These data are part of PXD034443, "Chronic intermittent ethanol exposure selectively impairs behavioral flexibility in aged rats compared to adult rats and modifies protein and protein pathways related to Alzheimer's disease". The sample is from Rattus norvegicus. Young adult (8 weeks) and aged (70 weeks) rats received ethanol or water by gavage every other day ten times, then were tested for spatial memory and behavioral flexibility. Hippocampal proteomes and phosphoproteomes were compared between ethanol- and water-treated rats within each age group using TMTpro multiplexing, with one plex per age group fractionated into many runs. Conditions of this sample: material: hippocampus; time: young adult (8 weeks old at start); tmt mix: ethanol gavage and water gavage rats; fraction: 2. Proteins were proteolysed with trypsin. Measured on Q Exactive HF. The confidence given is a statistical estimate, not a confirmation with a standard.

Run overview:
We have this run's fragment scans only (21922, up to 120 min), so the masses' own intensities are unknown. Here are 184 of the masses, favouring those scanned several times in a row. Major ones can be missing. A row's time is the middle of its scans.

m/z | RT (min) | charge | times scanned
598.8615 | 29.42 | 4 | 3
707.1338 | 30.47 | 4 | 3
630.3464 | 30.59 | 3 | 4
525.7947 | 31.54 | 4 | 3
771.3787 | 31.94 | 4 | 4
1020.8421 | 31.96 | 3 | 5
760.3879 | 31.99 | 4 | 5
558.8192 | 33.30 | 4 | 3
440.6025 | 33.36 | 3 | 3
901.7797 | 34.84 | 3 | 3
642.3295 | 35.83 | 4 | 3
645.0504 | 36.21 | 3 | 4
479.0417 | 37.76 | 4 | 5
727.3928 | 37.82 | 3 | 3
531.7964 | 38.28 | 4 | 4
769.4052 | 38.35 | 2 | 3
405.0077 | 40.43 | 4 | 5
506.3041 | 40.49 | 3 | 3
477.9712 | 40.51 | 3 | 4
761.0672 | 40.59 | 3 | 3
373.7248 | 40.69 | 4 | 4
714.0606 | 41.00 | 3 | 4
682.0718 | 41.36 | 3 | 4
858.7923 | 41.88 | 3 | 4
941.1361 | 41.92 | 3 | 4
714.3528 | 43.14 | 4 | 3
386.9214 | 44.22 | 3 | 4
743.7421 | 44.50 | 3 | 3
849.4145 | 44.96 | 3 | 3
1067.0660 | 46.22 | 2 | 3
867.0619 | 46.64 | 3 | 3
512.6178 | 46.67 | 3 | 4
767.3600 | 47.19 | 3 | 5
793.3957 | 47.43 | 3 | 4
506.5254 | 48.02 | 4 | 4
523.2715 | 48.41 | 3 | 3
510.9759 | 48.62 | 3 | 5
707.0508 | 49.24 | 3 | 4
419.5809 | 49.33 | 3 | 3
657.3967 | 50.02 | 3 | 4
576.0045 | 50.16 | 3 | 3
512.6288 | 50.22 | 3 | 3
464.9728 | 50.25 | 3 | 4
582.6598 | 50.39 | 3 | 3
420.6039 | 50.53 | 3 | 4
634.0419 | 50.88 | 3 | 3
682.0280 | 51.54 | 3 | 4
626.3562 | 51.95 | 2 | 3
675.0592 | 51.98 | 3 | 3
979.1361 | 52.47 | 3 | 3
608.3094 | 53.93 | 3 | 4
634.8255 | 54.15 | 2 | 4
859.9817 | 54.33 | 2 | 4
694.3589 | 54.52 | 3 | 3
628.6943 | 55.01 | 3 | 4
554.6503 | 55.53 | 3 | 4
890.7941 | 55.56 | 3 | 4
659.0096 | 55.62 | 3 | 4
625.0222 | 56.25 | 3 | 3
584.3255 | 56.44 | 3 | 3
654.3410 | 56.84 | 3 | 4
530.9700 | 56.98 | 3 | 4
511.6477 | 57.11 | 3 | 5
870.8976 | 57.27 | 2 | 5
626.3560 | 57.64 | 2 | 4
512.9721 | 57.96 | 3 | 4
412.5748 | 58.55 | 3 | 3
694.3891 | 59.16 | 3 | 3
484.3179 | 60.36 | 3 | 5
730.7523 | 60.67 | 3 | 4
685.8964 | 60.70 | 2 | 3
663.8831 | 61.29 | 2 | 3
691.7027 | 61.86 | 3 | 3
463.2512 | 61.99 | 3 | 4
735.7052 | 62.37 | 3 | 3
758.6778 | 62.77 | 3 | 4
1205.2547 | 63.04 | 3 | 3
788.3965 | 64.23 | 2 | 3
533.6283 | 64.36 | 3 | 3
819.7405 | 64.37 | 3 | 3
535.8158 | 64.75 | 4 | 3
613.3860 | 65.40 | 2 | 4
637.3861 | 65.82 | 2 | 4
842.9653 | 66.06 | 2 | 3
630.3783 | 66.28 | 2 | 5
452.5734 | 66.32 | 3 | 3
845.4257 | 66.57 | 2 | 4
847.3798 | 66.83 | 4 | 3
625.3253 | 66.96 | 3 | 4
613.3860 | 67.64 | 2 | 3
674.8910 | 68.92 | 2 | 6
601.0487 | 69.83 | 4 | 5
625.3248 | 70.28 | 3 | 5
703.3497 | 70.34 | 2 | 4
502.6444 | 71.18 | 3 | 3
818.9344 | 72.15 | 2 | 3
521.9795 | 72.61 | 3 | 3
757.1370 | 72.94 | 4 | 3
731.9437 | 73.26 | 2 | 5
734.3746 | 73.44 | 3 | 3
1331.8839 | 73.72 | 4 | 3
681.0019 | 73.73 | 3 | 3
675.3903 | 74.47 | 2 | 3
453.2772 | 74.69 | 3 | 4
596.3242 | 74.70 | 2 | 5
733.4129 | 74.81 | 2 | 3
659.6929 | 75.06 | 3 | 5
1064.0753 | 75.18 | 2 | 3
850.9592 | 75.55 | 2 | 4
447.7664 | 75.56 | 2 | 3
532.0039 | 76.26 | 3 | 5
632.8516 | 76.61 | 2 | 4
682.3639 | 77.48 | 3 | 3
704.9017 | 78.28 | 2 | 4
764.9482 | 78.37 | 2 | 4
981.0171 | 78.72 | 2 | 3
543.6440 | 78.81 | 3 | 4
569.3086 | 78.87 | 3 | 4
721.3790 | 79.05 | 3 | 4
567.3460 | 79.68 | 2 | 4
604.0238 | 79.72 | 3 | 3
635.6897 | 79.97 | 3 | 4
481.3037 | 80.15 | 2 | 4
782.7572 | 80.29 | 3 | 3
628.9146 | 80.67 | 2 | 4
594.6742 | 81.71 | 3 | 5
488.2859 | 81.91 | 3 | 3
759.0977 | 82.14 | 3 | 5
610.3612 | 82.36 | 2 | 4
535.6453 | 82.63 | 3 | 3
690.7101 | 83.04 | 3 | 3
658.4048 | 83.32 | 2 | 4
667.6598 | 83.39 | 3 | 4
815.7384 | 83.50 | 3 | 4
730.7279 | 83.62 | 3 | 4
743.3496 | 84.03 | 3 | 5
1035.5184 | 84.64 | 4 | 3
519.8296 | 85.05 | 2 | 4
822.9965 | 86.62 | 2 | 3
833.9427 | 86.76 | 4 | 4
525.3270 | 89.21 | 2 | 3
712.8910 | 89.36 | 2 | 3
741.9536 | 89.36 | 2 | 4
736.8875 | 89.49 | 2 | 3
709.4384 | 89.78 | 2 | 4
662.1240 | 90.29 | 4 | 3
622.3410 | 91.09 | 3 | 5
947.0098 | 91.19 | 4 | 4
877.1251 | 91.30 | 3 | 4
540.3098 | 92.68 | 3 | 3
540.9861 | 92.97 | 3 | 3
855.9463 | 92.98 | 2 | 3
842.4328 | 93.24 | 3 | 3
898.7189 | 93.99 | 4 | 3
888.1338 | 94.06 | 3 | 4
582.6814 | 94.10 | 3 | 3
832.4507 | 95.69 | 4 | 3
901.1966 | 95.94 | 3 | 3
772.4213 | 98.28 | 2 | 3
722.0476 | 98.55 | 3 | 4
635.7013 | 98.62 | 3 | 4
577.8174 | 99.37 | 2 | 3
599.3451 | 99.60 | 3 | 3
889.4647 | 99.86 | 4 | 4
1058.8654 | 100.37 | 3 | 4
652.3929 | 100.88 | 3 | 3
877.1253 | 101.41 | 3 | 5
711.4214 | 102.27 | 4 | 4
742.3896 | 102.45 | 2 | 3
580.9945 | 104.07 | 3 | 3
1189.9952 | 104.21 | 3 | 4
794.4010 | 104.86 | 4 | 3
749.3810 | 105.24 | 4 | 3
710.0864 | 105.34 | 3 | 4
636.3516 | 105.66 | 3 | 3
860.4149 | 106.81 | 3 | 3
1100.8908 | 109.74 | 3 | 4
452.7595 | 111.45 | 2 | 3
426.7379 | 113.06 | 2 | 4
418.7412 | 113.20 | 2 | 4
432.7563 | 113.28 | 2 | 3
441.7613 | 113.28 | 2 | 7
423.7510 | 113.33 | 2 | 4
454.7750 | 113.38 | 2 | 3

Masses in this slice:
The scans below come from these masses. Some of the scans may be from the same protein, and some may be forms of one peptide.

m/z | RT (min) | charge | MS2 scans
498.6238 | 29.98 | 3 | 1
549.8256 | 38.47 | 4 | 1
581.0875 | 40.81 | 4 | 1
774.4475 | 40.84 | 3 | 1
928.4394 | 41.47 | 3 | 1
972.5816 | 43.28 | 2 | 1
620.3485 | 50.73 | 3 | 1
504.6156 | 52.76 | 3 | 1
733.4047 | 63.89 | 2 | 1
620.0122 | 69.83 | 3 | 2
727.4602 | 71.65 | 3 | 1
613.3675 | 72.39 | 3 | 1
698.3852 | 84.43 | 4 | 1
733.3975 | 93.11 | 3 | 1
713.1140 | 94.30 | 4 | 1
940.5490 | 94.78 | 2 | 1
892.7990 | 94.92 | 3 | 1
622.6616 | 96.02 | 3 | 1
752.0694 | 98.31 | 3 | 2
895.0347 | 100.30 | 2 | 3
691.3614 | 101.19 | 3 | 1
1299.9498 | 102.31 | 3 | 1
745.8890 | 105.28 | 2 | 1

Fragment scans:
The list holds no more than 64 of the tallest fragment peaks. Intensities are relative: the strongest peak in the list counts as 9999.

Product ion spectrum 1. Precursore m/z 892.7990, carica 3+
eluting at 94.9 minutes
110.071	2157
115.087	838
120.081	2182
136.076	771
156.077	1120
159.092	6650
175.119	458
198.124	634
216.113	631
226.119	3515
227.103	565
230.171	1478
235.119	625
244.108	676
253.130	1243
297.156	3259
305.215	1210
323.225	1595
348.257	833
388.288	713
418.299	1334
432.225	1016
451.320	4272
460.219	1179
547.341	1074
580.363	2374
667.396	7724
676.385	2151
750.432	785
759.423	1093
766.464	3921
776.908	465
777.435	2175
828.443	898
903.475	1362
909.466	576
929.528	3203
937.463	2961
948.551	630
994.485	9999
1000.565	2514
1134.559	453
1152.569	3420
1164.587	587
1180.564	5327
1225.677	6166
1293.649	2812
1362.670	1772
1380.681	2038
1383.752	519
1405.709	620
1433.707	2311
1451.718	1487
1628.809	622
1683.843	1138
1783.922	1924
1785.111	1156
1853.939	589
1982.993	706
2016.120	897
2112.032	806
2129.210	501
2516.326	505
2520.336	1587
Likeliest peptide: [TMTpro]-LEETC[Carbamidomethyl]GWLSAPQAYVSEK[TMTpro] [99%]
From: 1,4-alpha-glucan branching enzyme (Gbe1, A0A0G2JTB2)
Interpreted peaks:
136.076 Imm-Y
159.092 Imm-W
198.124 int(PQ-CO)
216.113 int(GW-CO)
226.119 int(PQ)
244.108 int(GW)
297.156 int(APQ)
305.215 intact tag
418.299 b1
451.320 y1
460.219 int(PQAY)
547.341 b2
580.363 y2
667.396 y3
676.385 b3
759.423 b4-H2O
766.464 y4
777.435 b4
909.466 a5
929.528 y5
937.463 b5
994.485 b6
1000.565 y6
1152.569 a7
1180.564 b7
1225.677 y8
1293.649 b8
1362.670 b9-H2O
1380.681 b9
1383.752 y10
1433.707 b10-H2O
1451.718 b10
1982.993 y15-H2O
2112.032 y16-H2O

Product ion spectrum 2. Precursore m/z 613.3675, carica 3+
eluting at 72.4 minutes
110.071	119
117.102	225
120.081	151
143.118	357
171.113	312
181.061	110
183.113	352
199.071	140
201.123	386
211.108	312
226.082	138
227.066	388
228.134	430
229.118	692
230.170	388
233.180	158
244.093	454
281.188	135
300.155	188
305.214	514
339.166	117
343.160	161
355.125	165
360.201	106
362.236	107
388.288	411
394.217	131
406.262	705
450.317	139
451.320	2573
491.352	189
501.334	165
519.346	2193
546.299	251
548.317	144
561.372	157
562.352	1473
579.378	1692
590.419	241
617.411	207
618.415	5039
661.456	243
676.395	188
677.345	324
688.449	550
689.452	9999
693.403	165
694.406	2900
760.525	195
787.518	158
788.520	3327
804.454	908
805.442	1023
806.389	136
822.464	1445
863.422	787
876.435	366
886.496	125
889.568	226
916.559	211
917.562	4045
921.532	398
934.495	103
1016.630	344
Likeliest peptide: [TMTpro]-TIVAVEVQDQK[TMTpro] [99%]
From: Kinesin-like protein KIF1A (Kif1a, F1M4A4)
Interpreted peaks:
143.118 int(VA-CO)
171.113 int(VA)
201.123 int(VE-CO)
211.108 int(VE-H2O)
228.134 int(VQ)
229.118 int(VE)
244.093 int(QD)
300.155 int(AVE)
305.214 intact tag
343.160 int(VQD)
406.262 b1
451.320 y1
491.352 a2
501.334 b2-H2O
519.346 b2
561.372 y2-H2O
562.352 y2-NH3
579.378 y2
590.419 a3
618.415 b3
661.456 a4
676.395 y3-H2O
689.452 b4
694.406 y3
760.525 a5
788.520 b5
804.454 y4-H2O
805.442 y4-NH3
822.464 y4
889.568 a6
917.562 b6
921.532 y5
1016.630 b7

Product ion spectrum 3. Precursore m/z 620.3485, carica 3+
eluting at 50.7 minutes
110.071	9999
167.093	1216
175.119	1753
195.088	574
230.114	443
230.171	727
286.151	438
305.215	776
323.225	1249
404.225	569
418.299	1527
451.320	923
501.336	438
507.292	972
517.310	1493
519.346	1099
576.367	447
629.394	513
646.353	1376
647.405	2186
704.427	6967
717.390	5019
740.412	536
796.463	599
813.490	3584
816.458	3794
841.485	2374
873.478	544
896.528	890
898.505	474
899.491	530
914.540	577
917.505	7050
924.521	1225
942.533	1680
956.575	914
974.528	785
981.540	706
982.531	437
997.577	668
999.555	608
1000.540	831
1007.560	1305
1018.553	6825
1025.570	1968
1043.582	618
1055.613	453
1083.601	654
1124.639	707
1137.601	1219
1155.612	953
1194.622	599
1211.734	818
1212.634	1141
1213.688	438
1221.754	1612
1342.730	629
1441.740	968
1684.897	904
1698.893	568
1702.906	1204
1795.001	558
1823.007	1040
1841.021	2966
Likeliest peptide: [TMTpro]-LTQGHTTVAELTQR [99%]
From: Plectin (Plec, P30427)
Interpreted peaks:
110.071 Imm-H
167.093 int(GH-CO)
175.119 y1
195.088 int(GH)
230.114 int(TQ)
286.151 y2-NH3
305.215 intact tag
404.225 y3
418.299 b1
501.336 b2-H2O
517.310 y4
519.346 b2
629.394 b3-H2O
646.353 y5
647.405 b3
704.427 b4
717.390 y6
813.490 a5
816.458 y7
841.485 b5
899.491 y8-H2O
914.540 a6
917.505 y8
924.521 b6-H2O
942.533 b6
1000.540 y9-H2O
1018.553 y9
1025.570 b7-H2O
1043.582 b7
1124.639 b8-H2O
1137.601 y10-H2O
1155.612 y10
1194.622 y11-H2O
1212.634 y11
1213.688 b9
1342.730 b10
1441.740 y13

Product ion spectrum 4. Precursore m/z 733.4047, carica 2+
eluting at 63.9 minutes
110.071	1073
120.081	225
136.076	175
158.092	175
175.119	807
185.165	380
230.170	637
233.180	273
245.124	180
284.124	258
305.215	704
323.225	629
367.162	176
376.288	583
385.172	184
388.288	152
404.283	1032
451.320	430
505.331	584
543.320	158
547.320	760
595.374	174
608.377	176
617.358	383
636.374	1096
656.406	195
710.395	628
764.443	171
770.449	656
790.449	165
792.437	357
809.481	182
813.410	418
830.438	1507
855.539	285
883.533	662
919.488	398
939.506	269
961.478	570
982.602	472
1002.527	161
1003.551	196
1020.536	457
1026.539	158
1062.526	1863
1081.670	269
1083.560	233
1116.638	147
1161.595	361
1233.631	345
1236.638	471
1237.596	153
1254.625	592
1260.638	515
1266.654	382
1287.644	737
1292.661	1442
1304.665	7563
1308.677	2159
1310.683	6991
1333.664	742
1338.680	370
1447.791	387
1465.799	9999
Likeliest peptide: [TMTpro]-VTMPGETLASR [99%]
From: UDP-N-acetylglucosamine--peptide N-acetylglucosaminyltransferase 110 kDa subunit (Ogt, P56558)
Interpreted peaks:
158.092 y1-NH3
175.119 y1
245.124 y2-NH3
305.215 intact tag
376.288 a1
404.283 b1
505.331 b2
547.320 y5
608.377 a3
636.374 b3
790.449 b5
813.410 y8-NH3
830.438 y8
919.488 b6
961.478 y9
1002.527 b7-H2O
1020.536 b7
1062.526 y10
1465.799 precursor

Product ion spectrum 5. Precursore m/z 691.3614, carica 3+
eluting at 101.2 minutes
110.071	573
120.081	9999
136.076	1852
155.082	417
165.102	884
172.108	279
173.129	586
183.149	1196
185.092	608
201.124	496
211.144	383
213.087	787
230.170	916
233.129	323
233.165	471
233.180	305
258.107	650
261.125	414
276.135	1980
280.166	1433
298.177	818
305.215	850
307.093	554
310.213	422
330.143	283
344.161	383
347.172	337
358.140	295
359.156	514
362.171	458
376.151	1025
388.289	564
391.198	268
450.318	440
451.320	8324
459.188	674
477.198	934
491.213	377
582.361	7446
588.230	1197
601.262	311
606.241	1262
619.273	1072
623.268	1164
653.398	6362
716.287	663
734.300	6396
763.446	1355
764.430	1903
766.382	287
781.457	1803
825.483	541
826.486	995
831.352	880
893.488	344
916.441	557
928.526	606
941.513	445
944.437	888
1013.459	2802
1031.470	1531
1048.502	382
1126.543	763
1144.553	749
Likeliest peptide: DPYTEQPISLFQAMK[TMTpro] [99%]
From: Plectin (Plec, P30427)
Interpreted peaks:
120.081 Imm-F
136.076 Imm-Y
173.129 int(IS-CO)
183.149 int(PI-CO)
185.092 a2
201.124 int(IS)
211.144 int(PI)
213.087 b2
233.129 int(PY-CO)
258.107 int(EQ)
261.125 int(PY)
276.135 int(FQ)
280.166 int(PIS-H2O)
298.177 int(PIS)
305.215 intact tag
344.161 int(PYT-H2O)
347.172 int(FQA)
358.140 b3-H2O
359.156 int(TEQ)
362.171 int(PYT)
376.151 b3
451.320 y1
459.188 b4-H2O
477.198 b4
491.213 int(PYTE)
582.361 y2
588.230 b5-H2O
606.241 b5
619.273 int(PYTEQ)
653.398 y3
716.287 b6-H2O
734.300 b6
763.446 y4-H2O
764.430 y4-NH3
781.457 y4
831.352 b7
916.441 a8
928.526 y5
944.437 b8
1013.459 b9-H2O
1031.470 b9
1126.543 b10-H2O
1144.553 b10

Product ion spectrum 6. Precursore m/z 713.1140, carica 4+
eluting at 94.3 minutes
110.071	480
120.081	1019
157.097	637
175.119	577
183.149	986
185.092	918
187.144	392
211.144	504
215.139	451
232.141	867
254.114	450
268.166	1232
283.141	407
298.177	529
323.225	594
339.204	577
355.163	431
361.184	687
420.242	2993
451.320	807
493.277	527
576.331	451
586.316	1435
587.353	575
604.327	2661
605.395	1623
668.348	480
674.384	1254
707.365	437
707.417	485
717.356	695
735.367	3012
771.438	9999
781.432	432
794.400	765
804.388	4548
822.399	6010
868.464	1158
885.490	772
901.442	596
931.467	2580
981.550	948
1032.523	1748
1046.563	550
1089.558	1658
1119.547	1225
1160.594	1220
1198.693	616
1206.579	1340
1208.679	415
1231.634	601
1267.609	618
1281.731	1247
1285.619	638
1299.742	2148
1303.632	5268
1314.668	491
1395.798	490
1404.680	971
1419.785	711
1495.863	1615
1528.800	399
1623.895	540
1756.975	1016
Likeliest peptide: [TMTpro]-DPSMSPLGAATLTPSSTC[Carbamidomethyl]PSLIEGR [99%]
From: Kinesin-like protein KIF1A (Kif1a, F1M4A4)
Interpreted peaks:
157.097 int(PS-CO)
175.119 y1
183.149 int(PL-CO)
185.092 int(PS)
187.144 int(TL-CO)
211.144 int(PL)
215.139 int(TL)
232.141 y2
268.166 int(PLG)
298.177 int(SPL)
339.204 int(PLGA)
361.184 y3
420.242 b1
576.331 a3
586.316 b3-H2O
587.353 y5
604.327 b3
674.384 y6
717.356 b4-H2O
735.367 b4
771.438 y7
794.400 a5
804.388 b5-H2O
822.399 b5
901.442 b6-H2O
931.467 y8
1089.558 b8
1119.547 y10
1160.594 b9
1206.579 y11
1231.634 b10
1285.619 y12-H2O
1303.632 y12
1314.668 b11-H2O
1404.680 y13
1528.800 b13-H2O

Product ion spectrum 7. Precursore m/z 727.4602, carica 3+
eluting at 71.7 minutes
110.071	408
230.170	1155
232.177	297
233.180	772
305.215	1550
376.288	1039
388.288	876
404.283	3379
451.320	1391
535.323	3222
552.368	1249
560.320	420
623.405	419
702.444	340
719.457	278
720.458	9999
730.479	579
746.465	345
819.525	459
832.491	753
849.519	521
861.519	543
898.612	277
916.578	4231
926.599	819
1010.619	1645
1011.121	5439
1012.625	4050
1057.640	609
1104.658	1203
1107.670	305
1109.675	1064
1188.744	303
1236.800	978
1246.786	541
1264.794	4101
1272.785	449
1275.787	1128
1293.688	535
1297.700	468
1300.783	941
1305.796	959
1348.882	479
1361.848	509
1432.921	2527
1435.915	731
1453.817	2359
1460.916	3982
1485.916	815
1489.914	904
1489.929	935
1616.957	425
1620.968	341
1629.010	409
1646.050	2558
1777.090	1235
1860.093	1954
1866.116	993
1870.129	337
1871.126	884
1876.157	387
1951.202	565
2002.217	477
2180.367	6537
Likeliest peptide: [TMTpro]-VMPLSK[TMTpro]PVPATK[TMTpro] [99%]
From: Kinesin-like protein KIF1A (Kif1a, F1M4A4)
Interpreted peaks:
305.215 intact tag
376.288 a1
404.283 b1
451.320 y1
535.323 b2
552.368 y2
623.405 y3
702.444 y4-H2O
720.458 y4
730.479 int(PLSK[TMTpro])
819.525 y5
832.491 b5
916.578 y6
926.599 int(PLSK[TMTpro]PV)
1236.800 a6
1246.786 b6-H2O
1264.794 b6
1348.882 y7
1361.848 b7
1432.921 a8
1435.915 y8
1460.916 b8
1629.010 b10
1646.050 y10
1777.090 y11
2180.367 precursor

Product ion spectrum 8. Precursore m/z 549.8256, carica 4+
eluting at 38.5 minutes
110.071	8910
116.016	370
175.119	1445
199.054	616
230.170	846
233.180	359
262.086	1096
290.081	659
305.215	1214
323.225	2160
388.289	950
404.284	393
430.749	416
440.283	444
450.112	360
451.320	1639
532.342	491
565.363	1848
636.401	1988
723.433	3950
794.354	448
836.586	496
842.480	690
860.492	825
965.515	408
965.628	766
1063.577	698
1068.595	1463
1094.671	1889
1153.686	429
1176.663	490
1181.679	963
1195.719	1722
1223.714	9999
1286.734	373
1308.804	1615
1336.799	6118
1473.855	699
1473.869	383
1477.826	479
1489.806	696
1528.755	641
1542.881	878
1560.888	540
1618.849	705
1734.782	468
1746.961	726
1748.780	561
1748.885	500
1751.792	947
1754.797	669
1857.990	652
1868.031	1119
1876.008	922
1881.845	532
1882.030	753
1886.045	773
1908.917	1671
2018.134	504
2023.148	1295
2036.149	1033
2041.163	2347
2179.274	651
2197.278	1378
Likeliest peptide: [TMTpro]-VK[TMTpro]EEEIHSANK[TMTpro] [99%]
From: Rho guanine nucleotide exchange factor 10-like protein (Arhgef10l, M0RBM9)
Interpreted peaks:
110.071 Imm-H
305.215 intact tag
404.284 b1
430.749 y5++
451.320 y1
565.363 y2
636.401 y3
723.433 y4
836.586 b2
842.480 y5-H2O
860.492 y5
965.628 b3
1094.671 b4
1195.719 a5
1223.714 b5
1308.804 a6
1336.799 b6
1473.855 b7
1542.881 b8-H2O
1560.888 b8

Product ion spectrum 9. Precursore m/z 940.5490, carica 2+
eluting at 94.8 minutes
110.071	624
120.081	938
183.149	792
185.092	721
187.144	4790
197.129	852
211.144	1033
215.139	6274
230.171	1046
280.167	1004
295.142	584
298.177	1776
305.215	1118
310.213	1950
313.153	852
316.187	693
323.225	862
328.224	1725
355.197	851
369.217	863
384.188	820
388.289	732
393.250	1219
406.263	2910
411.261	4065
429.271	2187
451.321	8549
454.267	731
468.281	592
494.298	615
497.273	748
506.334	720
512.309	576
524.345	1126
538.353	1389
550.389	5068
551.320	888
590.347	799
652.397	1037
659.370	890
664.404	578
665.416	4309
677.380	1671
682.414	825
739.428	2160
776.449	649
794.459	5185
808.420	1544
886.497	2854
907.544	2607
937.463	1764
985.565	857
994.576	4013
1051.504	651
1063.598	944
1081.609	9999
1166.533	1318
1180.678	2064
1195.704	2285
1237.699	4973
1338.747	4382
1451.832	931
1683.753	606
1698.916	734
Likeliest peptide: TILTLTGVSSLEDVK[TMTpro] [99%]
From: Glycerol-3-phosphate phosphatase (Pgp, D3ZDK7)
Interpreted peaks:
187.144 a2
197.129 b2-H2O
215.139 b2
298.177 int(TLT-H2O)
305.215 intact tag
310.213 b3-H2O
316.187 int(TLT)
328.224 b3
411.261 b4-H2O
429.271 b4
451.321 y1
524.345 b5-H2O
550.389 y2
665.416 y3
682.414 b7-H2O
776.449 y4-H2O
794.459 y4
907.544 y5
994.576 y6
1063.598 y7-H2O
1081.609 y7
1180.678 y8
1237.699 y9
1338.747 y10
1451.832 y11

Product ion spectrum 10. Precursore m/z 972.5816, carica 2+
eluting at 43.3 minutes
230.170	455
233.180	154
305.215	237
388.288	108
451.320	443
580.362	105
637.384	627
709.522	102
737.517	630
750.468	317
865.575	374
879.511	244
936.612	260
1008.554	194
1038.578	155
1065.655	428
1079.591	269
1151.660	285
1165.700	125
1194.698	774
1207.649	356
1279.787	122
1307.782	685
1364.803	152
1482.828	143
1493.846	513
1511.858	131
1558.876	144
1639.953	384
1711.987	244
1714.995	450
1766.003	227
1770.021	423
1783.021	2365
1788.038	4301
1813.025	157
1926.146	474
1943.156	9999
Likeliest peptide: [TMTpro]-K[TMTpro]QAEEIGEK[TMTpro] [99%]
From: Plectin (Plec, P30427)
Interpreted peaks:
305.215 intact tag
451.320 y1
580.362 y2
637.384 y3
709.522 a1
737.517 b1
750.468 y4
865.575 b2
879.511 y5
936.612 b3
1008.554 y6
1065.655 b4
1079.591 y7
1194.698 b5
1207.649 y8
1279.787 a6
1307.782 b6
1364.803 b7
1493.846 b8

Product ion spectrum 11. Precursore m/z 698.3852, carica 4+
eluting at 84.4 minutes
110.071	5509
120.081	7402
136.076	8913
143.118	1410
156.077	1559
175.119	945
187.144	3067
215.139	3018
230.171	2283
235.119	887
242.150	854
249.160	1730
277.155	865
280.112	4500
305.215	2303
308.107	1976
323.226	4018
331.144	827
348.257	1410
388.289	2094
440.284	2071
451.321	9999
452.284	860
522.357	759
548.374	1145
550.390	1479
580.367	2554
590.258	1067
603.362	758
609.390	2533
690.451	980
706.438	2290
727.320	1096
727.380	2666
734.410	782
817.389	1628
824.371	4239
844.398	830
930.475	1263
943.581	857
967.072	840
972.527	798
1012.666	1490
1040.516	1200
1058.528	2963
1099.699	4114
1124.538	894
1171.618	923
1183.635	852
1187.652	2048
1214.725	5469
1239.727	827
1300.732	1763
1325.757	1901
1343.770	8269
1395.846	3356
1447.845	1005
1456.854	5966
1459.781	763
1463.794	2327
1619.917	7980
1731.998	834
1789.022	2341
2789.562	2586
Likeliest peptide: TLLQGSGC[Carbamidomethyl]LAGIYLEDSK[TMTpro]EK[TMTpro] [99%]
From: Plectin (Plec, P30427)
Interpreted peaks:
136.076 Imm-Y
187.144 a2
215.139 b2
242.150 int(LQ)
249.160 int(IY-CO)
277.155 int(IY)
305.215 intact tag
331.144 int(GC[Carbamidomethyl]L)
451.321 y1
580.367 y2
817.389 b8
930.475 b9
1012.666 y3
1040.516 b11-H2O
1058.528 b11
1099.699 y4
1171.618 b12
1214.725 y5
1325.757 y6-H2O
1343.770 y6
1456.854 y7
1619.917 y8

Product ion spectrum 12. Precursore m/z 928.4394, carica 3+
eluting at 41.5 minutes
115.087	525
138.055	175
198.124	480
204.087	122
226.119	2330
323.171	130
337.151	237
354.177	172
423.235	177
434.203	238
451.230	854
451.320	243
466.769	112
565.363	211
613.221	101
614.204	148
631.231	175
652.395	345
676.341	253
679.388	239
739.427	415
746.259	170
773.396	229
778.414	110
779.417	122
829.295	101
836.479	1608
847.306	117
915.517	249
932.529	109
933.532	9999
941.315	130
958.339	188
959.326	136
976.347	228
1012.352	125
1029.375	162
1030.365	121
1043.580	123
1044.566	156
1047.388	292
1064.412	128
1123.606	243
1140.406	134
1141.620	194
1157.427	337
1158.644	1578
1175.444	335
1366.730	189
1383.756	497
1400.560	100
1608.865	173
Likeliest peptide: DGGGENTDTEAQPQPQPQPPSSNK[TMTpro] [99%]
From: Serine/threonine-protein phosphatase 2A 56 kDa regulatory subunit (Ppp2r5d, A0A8I6A6K6)
Interpreted peaks:
198.124 int(QP-CO)
226.119 int(QP)
323.171 int(PQP)
354.177 int(QPQ)
451.230 int(QPQP)
451.320 y1
565.363 y2
613.221 b7-H2O
614.204 b7-NH3
631.231 b7
652.395 y3
676.341 int(PQPQPQ)
739.427 y4
746.259 b8
829.295 b9-H2O
836.479 y5
847.306 b9
915.517 y6-H2O
933.532 y6
958.339 b10-H2O
959.326 b10-NH3
976.347 b10
1029.375 b11-H2O
1030.365 b11-NH3
1043.580 y7-H2O
1044.566 y7-NH3
1047.388 b11
1141.620 y8-NH3
1157.427 b12-H2O
1158.644 y8
1175.444 b12
1366.730 y10-NH3
1383.756 y10
1400.560 b14
1608.865 y12

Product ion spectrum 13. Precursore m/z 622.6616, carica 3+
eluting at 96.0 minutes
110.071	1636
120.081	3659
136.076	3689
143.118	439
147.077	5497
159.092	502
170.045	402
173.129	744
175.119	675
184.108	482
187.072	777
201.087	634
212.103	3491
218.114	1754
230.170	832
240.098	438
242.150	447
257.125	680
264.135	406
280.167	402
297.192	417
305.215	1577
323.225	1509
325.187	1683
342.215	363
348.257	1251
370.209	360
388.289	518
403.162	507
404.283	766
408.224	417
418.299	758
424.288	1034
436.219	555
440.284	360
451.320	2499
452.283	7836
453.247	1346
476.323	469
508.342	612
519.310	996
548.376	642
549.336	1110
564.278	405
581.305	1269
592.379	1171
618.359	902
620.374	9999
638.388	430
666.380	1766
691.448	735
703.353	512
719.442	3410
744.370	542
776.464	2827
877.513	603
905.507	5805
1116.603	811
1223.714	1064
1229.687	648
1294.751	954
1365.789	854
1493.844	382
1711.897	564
Likeliest peptide: [TMTpro]-FPAVGEPNIQQYAQ [99%]
From: UDP-N-acetylglucosamine--peptide N-acetylglucosaminyltransferase 110 kDa subunit (Ogt, P56558)
Interpreted peaks:
120.081 Imm-F
136.076 Imm-Y
147.077 y1
184.108 int(PN-CO)
187.072 int(GE)
201.087 y2-NH3
212.103 int(PN)
218.114 y2
242.150 int(IQ)
257.125 int(QQ)
305.215 intact tag
325.187 int(PNI)
370.209 int(IQQ)
424.288 a1
452.283 b1
453.247 int(PNIQ)
549.336 b2
581.305 int(PNIQQ)
592.379 a3
620.374 b3
691.448 a4
719.442 b4
744.370 int(PNIQQY)
776.464 b5
877.513 a6
905.507 b6
1116.603 b8
1229.687 b9

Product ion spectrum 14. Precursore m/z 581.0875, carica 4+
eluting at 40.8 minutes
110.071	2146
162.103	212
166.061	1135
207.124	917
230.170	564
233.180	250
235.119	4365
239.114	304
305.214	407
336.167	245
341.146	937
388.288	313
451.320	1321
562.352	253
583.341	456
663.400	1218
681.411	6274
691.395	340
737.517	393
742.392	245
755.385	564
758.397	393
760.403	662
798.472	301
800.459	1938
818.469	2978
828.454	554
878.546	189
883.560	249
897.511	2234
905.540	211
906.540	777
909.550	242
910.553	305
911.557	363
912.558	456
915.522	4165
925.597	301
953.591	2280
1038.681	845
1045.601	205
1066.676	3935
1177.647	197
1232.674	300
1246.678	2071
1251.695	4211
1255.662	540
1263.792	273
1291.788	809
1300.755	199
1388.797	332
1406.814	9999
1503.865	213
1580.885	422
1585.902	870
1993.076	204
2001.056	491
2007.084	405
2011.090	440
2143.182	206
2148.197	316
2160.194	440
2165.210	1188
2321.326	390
Likeliest peptide: [TMTpro]-K[TMTpro]SELPQDPHTEK[TMTpro] [99%]
From: a variant or close relative of Serine/threonine-protein phosphatase 2A 56 kDa regulatory subunit (Ppp2r5d, A0A8I6A6K6)
Interpreted peaks:
110.071 Imm-H
207.124 int(PH-CO)
235.119 int(PH)
239.114 int(HT)
305.214 intact tag
336.167 int(PHT)
341.146 int(PQD)
451.320 y1
562.352 y2-H2O
663.400 y3-H2O
681.411 y3
737.517 b1
800.459 y4-H2O
818.469 y4
897.511 y5-H2O
915.522 y5
925.597 a3
953.591 b3
1038.681 a4
1066.676 b4
1255.662 y8
1263.792 a6
1291.788 b6
1388.797 b7-H2O
1406.814 b7
1503.865 b8
2321.326 precursor

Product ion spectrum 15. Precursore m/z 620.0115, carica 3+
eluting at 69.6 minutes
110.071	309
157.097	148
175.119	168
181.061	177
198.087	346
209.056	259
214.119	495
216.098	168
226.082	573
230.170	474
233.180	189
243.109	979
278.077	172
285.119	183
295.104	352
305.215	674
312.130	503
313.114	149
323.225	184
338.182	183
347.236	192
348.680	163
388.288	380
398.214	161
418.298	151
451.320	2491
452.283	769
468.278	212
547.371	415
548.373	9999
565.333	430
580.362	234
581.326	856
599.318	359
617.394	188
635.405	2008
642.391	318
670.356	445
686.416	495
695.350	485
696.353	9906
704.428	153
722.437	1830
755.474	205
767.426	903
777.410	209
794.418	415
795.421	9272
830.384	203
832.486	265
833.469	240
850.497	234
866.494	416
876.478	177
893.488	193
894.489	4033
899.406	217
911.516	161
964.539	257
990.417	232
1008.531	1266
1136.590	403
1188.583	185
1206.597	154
Likeliest peptide: [TMTpro]-FEDVVNQSSPK[TMTpro] [99%]
From: Nucleolysin TIAR (Tial1, A0A9K3Y710)
Interpreted peaks:
198.087 int(QS-H2O)
214.119 int(VN)
216.098 int(QS)
243.109 int(NQ)
305.215 intact tag
451.320 y1
452.283 b1
548.373 y2
581.326 b2
617.394 y3-H2O
635.405 y3
696.353 b3
704.428 y4-H2O
722.437 y4
767.426 a4
777.410 b4-H2O
795.421 b4
832.486 y5-H2O
833.469 y5-NH3
850.497 y5
866.494 a5
876.478 b5-H2O
894.489 b5
964.539 y6
1008.531 b6
1136.590 b7
1206.597 b8-NH3

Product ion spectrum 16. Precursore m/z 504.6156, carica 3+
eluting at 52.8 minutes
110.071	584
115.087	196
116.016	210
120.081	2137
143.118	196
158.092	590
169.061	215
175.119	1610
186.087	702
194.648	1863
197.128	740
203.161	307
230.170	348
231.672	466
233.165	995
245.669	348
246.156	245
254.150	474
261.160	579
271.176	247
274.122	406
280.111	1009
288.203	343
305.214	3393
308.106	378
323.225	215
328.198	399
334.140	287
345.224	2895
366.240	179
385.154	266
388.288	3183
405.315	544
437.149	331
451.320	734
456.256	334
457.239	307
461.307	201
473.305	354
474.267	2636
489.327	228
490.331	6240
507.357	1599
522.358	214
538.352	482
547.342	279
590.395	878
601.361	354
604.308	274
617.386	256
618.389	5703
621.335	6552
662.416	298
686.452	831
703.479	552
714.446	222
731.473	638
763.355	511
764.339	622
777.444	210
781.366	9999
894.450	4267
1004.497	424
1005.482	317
Likeliest peptide: [TMTpro]-KGQLC[Carbamidomethyl]FEGLR [55%]; K[TMTpro]GQLC[Carbamidomethyl]FEGLR [45%]
The fragments leave the site open.
From: Plectin (Plec, P30427)
Interpreted peaks for the first candidate:
120.081 Imm-F
158.092 y1-NH3
175.119 y1
186.087 int(GQ)
245.669 b2++
271.176 y2-NH3
274.122 int(LC[Carbamidomethyl])
280.111 int(C[Carbamidomethyl]F-CO)
288.203 y2
305.214 intact tag
308.106 int(C[Carbamidomethyl]F)
328.198 y3-NH3
334.140 int(FEG)
345.224 y3
366.240 b4++
405.315 a1
437.149 int(C[Carbamidomethyl]FE)
456.256 y4-H2O
457.239 y4-NH3
473.305 b2-NH3
474.267 y4
490.331 b2
590.395 a3
601.361 b3-NH3
604.308 y5-NH3
618.389 b3
621.335 y5
703.479 a4
714.446 b4-NH3
731.473 b4
763.355 y6-H2O
764.339 y6-NH3
781.366 y6
894.450 y7
1004.497 y8-H2O
1005.482 y8-NH3

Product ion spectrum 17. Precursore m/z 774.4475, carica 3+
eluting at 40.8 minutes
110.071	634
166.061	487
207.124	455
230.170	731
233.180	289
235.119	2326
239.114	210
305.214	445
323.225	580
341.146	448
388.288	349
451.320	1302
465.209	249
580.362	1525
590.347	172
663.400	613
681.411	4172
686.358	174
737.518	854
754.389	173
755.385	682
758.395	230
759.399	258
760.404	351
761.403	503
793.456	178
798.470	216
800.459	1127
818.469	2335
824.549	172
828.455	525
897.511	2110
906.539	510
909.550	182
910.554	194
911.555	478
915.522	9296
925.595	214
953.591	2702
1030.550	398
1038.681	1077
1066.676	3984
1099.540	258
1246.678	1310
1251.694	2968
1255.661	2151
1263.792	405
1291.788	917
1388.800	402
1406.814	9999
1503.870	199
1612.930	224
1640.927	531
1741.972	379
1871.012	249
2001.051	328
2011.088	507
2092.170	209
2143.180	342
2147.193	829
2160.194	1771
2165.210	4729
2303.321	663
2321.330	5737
The same neutral mass as scan 14, at another charge and at about the same time. Shared peaks include that scan's b6, b7, b8, y1, y3, y4, y5 and y8.
Likeliest peptide: [TMTpro]-K[TMTpro]SELPQDPHTEK[TMTpro] [99%]
From: a variant or close relative of Serine/threonine-protein phosphatase 2A 56 kDa regulatory subunit (Ppp2r5d, A0A8I6A6K6)
Interpreted peaks:
110.071 Imm-H
207.124 int(PH-CO)
235.119 int(PH)
239.114 int(HT)
305.214 intact tag
341.146 int(PQD)
451.320 y1
465.209 int(PHTE)
580.362 y2
663.400 y3-H2O
681.411 y3
737.518 b1
800.459 y4-H2O
818.469 y4
824.549 b2
897.511 y5-H2O
915.522 y5
925.595 a3
953.591 b3
1030.550 y6
1038.681 a4
1066.676 b4
1255.661 y8
1263.792 a6
1291.788 b6
1388.800 b7-H2O
1406.814 b7
1503.870 b8
1612.930 a9
1640.927 b9
1741.972 b10
1871.012 b11
2321.330 precursor

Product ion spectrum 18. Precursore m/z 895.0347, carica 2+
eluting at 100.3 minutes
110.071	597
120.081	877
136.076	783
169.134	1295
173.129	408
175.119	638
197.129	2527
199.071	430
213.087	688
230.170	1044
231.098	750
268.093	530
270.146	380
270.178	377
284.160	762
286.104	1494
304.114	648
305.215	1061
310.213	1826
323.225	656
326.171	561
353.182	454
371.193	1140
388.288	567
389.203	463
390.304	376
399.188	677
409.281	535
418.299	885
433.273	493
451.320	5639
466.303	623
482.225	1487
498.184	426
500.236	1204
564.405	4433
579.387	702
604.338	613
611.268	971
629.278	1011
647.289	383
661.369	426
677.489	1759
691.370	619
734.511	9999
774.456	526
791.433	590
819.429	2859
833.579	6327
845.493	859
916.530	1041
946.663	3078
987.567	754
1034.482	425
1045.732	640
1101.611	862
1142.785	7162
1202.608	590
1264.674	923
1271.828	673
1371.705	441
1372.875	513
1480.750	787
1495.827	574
Likeliest peptide: ESSLTEPVIVGLLK[TMTpro] [99%]
From: Serine/threonine-protein phosphatase 2A 56 kDa regulatory subunit (Ppp2r5d, A0A8I6A6K6)
Interpreted peaks:
169.134 int(PV-CO)
197.129 int(PV)
199.071 b2-H2O
213.087 int(TE-H2O)
231.098 int(TE)
286.104 b3-H2O
304.114 b3
305.215 intact tag
310.213 int(PVI)
326.171 int(EPV)
389.203 int(SSLT)
399.188 b4-H2O
409.281 int(PVIV)
451.320 y1
466.303 int(PVIVG)
500.236 b5-H2O
564.405 y2
579.387 int(PVIVGL)
629.278 b6-H2O
647.289 b6
677.489 y3
734.511 y4
833.579 y5
946.663 y6
1045.732 y7
1142.785 y8
1271.828 y9
1372.875 y10

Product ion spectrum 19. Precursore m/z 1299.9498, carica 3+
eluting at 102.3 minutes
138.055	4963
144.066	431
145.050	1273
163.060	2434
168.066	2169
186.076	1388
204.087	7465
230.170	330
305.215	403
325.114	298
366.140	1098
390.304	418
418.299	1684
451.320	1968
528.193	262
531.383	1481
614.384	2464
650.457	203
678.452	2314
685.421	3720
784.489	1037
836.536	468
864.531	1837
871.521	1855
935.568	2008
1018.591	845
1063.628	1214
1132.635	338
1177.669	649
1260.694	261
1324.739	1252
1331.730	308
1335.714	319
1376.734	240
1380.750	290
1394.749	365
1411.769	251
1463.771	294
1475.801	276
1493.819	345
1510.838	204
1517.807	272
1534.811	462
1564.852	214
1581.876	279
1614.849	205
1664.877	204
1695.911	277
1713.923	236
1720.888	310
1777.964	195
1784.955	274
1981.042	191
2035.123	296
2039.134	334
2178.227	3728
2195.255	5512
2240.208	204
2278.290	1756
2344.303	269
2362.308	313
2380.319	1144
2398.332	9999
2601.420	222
Likeliest peptide: [TMTpro]-ILFWAQN[Glycan:HexNAc2Hex8]FSVAYK[TMTpro] [90%]
From: V-type proton ATPase subunit S1 (Atp6ap1, O54715)
Interpreted peaks:
138.055 HexNAc fragment oxonium
144.066 HexNAc fragment oxonium
168.066 HexNAc-2H2O oxonium
186.076 HexNAc-H2O oxonium
204.087 HexNAc oxonium
305.215 intact tag
366.140 HexHexNAc oxonium
390.304 a1
418.299 b1
451.320 y1
528.193 Hex2HexNAc oxonium
531.383 b2
614.384 y2
650.457 a3
678.452 b3
685.421 y3
784.489 y4
836.536 a4
864.531 b4
871.521 y5
935.568 b5
1018.591 y6
1063.628 b6
1132.635 y7
1177.669 b7
1260.694 y8
1324.739 b8
1331.730 y9
1394.749 b9-NH3
1411.769 b9
1493.819 b10-NH3
1510.838 b10
1517.807 y10
1564.852 b11-NH3
1581.876 b11
1664.877 y11
1777.964 y12
2195.255 Y0
2398.332 Y1
2601.420 Y2

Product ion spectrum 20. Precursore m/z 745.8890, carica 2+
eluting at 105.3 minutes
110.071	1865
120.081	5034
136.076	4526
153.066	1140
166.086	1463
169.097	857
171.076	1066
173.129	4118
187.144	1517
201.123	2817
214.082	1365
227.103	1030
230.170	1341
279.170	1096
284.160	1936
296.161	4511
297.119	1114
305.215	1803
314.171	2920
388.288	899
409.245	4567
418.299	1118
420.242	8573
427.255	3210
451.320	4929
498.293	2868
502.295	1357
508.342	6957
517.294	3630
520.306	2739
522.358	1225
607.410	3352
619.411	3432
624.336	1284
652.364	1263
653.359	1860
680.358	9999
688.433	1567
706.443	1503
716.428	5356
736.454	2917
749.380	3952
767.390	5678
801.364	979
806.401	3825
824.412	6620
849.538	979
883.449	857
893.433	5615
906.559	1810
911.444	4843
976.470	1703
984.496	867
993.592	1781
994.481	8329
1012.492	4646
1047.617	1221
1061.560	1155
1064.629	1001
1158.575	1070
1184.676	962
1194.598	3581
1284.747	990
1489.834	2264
Likeliest peptide: [TMTpro]-DPYSGSTISLF [99%]
From: Plectin (Plec, P30427)
Interpreted peaks:
120.081 Imm-F
136.076 Imm-Y
166.086 y1
173.129 int(IS-CO)
201.123 int(IS)
279.170 y2
305.215 intact tag
420.242 b1
517.294 b2
652.364 a3
680.358 b3
749.380 b4-H2O
767.390 b4
806.401 b5-H2O
824.412 b5
883.449 a6
893.433 b6-H2O
911.444 b6
984.496 a7
994.481 b7-H2O
1012.492 b7
1194.598 b9-H2O

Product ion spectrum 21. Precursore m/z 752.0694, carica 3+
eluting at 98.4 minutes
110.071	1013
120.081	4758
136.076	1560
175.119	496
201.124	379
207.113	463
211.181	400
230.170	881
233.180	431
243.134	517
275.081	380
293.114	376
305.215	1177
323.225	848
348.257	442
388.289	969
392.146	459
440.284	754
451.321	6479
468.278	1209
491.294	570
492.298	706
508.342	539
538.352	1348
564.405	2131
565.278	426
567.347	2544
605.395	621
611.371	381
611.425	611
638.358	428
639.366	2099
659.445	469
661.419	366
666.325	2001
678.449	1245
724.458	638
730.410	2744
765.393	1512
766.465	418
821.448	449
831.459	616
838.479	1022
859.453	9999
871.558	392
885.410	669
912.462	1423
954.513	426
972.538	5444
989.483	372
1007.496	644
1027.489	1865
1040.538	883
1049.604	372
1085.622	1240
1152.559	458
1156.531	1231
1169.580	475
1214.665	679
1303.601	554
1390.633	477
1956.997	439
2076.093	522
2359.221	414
Likeliest peptide: [TMTpro]-YVYELLESDC[Carbamidomethyl]NLK[TMTpro] [99%]
From: ARB2 cotranscriptional regulator A (Arb2a, A0A1W2Q630)
Interpreted peaks:
136.076 Imm-Y
243.134 int(EL)
275.081 int(C[Carbamidomethyl]N)
293.114 int(YE)
305.215 intact tag
440.284 a1
451.321 y1
468.278 b1
564.405 y2
567.347 b2
661.419 y3-NH3
678.449 y3
730.410 b3
821.448 y4-NH3
831.459 a4
838.479 y4
859.453 b4
972.538 b5
1040.538 y6
1085.622 b6
1152.559 y7-NH3
1169.580 y7
1214.665 b7

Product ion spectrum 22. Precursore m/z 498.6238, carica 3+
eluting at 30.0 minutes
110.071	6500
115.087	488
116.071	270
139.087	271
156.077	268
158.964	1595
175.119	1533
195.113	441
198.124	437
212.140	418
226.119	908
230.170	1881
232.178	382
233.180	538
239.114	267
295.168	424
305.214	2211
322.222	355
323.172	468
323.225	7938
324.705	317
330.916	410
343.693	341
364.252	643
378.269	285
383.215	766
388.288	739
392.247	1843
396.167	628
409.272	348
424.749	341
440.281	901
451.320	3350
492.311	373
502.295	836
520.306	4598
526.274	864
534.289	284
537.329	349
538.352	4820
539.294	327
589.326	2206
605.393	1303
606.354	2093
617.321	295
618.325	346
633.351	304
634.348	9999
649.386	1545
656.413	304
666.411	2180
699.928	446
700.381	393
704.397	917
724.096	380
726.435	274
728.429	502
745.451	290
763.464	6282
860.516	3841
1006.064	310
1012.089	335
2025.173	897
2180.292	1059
Likeliest peptide: [TMTpro]-SQNPPQSK[TMTpro] [99%]
From: CUGBP Elav-like family member 1 (Celf1, Q4QQT3) (or a close relative)
Interpreted peaks:
195.113 int(PP)
198.124 int(PQ-CO)
226.119 int(PQ)
305.214 intact tag
323.172 int(PPQ)
324.705 y3-H2O++
364.252 a1
392.247 b1
451.320 y1
492.311 a2
502.295 b2-H2O
520.306 b2
538.352 y2
606.354 a3
617.321 b3-NH3
634.348 b3
649.386 y3-NH3
666.411 y3
745.451 y4-H2O
763.464 y4
860.516 y5

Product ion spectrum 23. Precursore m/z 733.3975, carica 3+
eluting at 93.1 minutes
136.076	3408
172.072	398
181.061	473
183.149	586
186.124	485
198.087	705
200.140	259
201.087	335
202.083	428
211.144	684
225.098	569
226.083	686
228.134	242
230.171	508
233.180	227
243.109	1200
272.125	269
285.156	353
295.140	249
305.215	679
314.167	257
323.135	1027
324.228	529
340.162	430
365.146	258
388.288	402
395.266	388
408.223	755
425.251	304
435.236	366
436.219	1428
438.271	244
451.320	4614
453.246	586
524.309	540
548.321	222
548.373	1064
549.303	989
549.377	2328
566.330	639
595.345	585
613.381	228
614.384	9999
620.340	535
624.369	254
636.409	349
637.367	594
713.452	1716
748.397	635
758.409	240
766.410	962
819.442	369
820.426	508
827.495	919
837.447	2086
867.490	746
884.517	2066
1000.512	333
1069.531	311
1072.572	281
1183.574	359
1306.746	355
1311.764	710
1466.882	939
Likeliest peptide: QNPLLAEAYSNLGNVYK[TMTpro] [99%]
From: UDP-N-acetylglucosamine--peptide N-acetylglucosaminyltransferase 110 kDa subunit (Ogt, P56558)
Interpreted peaks:
136.076 Imm-Y
172.072 int(GN)
183.149 int(PL-CO)
200.140 int(NL-CO)
201.087 int(AE)
202.083 int(SN)
211.144 int(PL)
225.098 b2-H2O
226.083 b2-NH3
228.134 int(NL)
243.109 b2
272.125 int(AEA)
285.156 int(NLG)
305.215 intact tag
323.135 b3-NH3
324.228 int(PLL)
340.162 b3
365.146 int(YSN)
395.266 int(PLLA)
425.251 a4
435.236 b4-H2O
436.219 b4-NH3
438.271 int(NPLL)
451.320 y1
453.246 b4
524.309 int(PLLAE)
548.321 b5-H2O
549.303 b5-NH3
566.330 b5
595.345 int(PLLAEA)
614.384 y2
620.340 b6-NH3
637.367 b6
713.452 y3
748.397 b7-H2O
766.410 b7
819.442 b8-H2O
820.426 b8-NH3
827.495 y4
837.447 b8
867.490 y5-NH3
884.517 y5
1000.512 b9
1069.531 b10-H2O
1183.574 b11-H2O

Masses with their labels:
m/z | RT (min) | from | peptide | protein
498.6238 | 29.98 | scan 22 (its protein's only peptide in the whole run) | [TMTpro]-SQNPPQSK[TMTpro] | Celf1 (or a close relative) (rests on one peptide)
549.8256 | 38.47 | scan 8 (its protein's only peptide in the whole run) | [TMTpro]-VK[TMTpro]EEEIHSANK[TMTpro] | Arhgef10l (rests on one peptide)
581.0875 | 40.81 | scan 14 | [TMTpro]-K[TMTpro]SELPQDPHTEK[TMTpro] | a variant or close relative of Ppp2r5d
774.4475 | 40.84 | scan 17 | [TMTpro]-K[TMTpro]SELPQDPHTEK[TMTpro] | a variant or close relative of Ppp2r5d
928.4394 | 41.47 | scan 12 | DGGGENTDTEAQPQPQPQPPSSNK[TMTpro] | Ppp2r5d
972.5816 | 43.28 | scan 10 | [TMTpro]-K[TMTpro]QAEEIGEK[TMTpro] | Plec
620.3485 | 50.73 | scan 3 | [TMTpro]-LTQGHTTVAELTQR | Plec
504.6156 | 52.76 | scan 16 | [TMTpro]-KGQLC[Carbamidomethyl]FEGLR (site uncertain) | Plec
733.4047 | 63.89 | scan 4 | [TMTpro]-VTMPGETLASR | Ogt
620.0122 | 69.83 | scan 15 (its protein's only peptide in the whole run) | [TMTpro]-FEDVVNQSSPK[TMTpro] | Tial1 (rests on one peptide)
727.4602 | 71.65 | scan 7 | [TMTpro]-VMPLSK[TMTpro]PVPATK[TMTpro] | Kif1a
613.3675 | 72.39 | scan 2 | [TMTpro]-TIVAVEVQDQK[TMTpro] | Kif1a
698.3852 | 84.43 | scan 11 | TLLQGSGC[Carbamidomethyl]LAGIYLEDSK[TMTpro]EK[TMTpro] | Plec
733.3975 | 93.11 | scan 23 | QNPLLAEAYSNLGNVYK[TMTpro] | Ogt
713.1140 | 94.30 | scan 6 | [TMTpro]-DPSMSPLGAATLTPSSTC[Carbamidomethyl]PSLIEGR | Kif1a
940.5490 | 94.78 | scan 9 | TILTLTGVSSLEDVK[TMTpro] | Pgp
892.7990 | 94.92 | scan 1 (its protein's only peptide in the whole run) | [TMTpro]-LEETC[Carbamidomethyl]GWLSAPQAYVSEK[TMTpro] | Gbe1 (rests on one peptide)
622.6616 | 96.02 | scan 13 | [TMTpro]-FPAVGEPNIQQYAQ | Ogt
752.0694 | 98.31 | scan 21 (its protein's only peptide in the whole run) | [TMTpro]-YVYELLESDC[Carbamidomethyl]NLK[TMTpro] | Arb2a (rests on one peptide)
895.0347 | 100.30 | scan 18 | ESSLTEPVIVGLLK[TMTpro] | Ppp2r5d
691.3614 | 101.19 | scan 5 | DPYTEQPISLFQAMK[TMTpro] | Plec
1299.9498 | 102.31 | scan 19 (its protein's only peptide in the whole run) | [TMTpro]-ILFWAQN[Glycan:HexNAc2Hex8]FSVAYK[TMTpro] | Atp6ap1 (rests on one peptide)
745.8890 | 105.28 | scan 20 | [TMTpro]-DPYSGSTISLF | Plec

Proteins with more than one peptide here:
- Scans 2, 6 and 7: 3 peptides of Kinesin-like protein KIF1A (Kif1a, F1M4A4). These scans cover residues 792-802, 1114-1125 and 1508-1532 of its 1707 residues.
- Scans 3, 5, 10, 11, 16 and 20: 6 peptides of Plectin (Plec, P30427). These scans cover residues 2548-2556, 2812-2825, 3109-3118, 3489-3508, 3578-3588 and 3913-3927 of its 4687 residues.
- Scans 4, 13 and 23: 3 peptides of UDP-N-acetylglucosamine--peptide N-acetylglucosaminyltransferase 110 kDa subunit (Ogt, P56558). These scans cover residues 74-90, 868-881 and 934-944 of its 1036 residues.
- Scans 12, 14, 17 and 18: 3 peptides of Serine/threonine-protein phosphatase 2A 56 kDa regulatory subunit (Ppp2r5d, A0A8I6A6K6) or of its close relatives.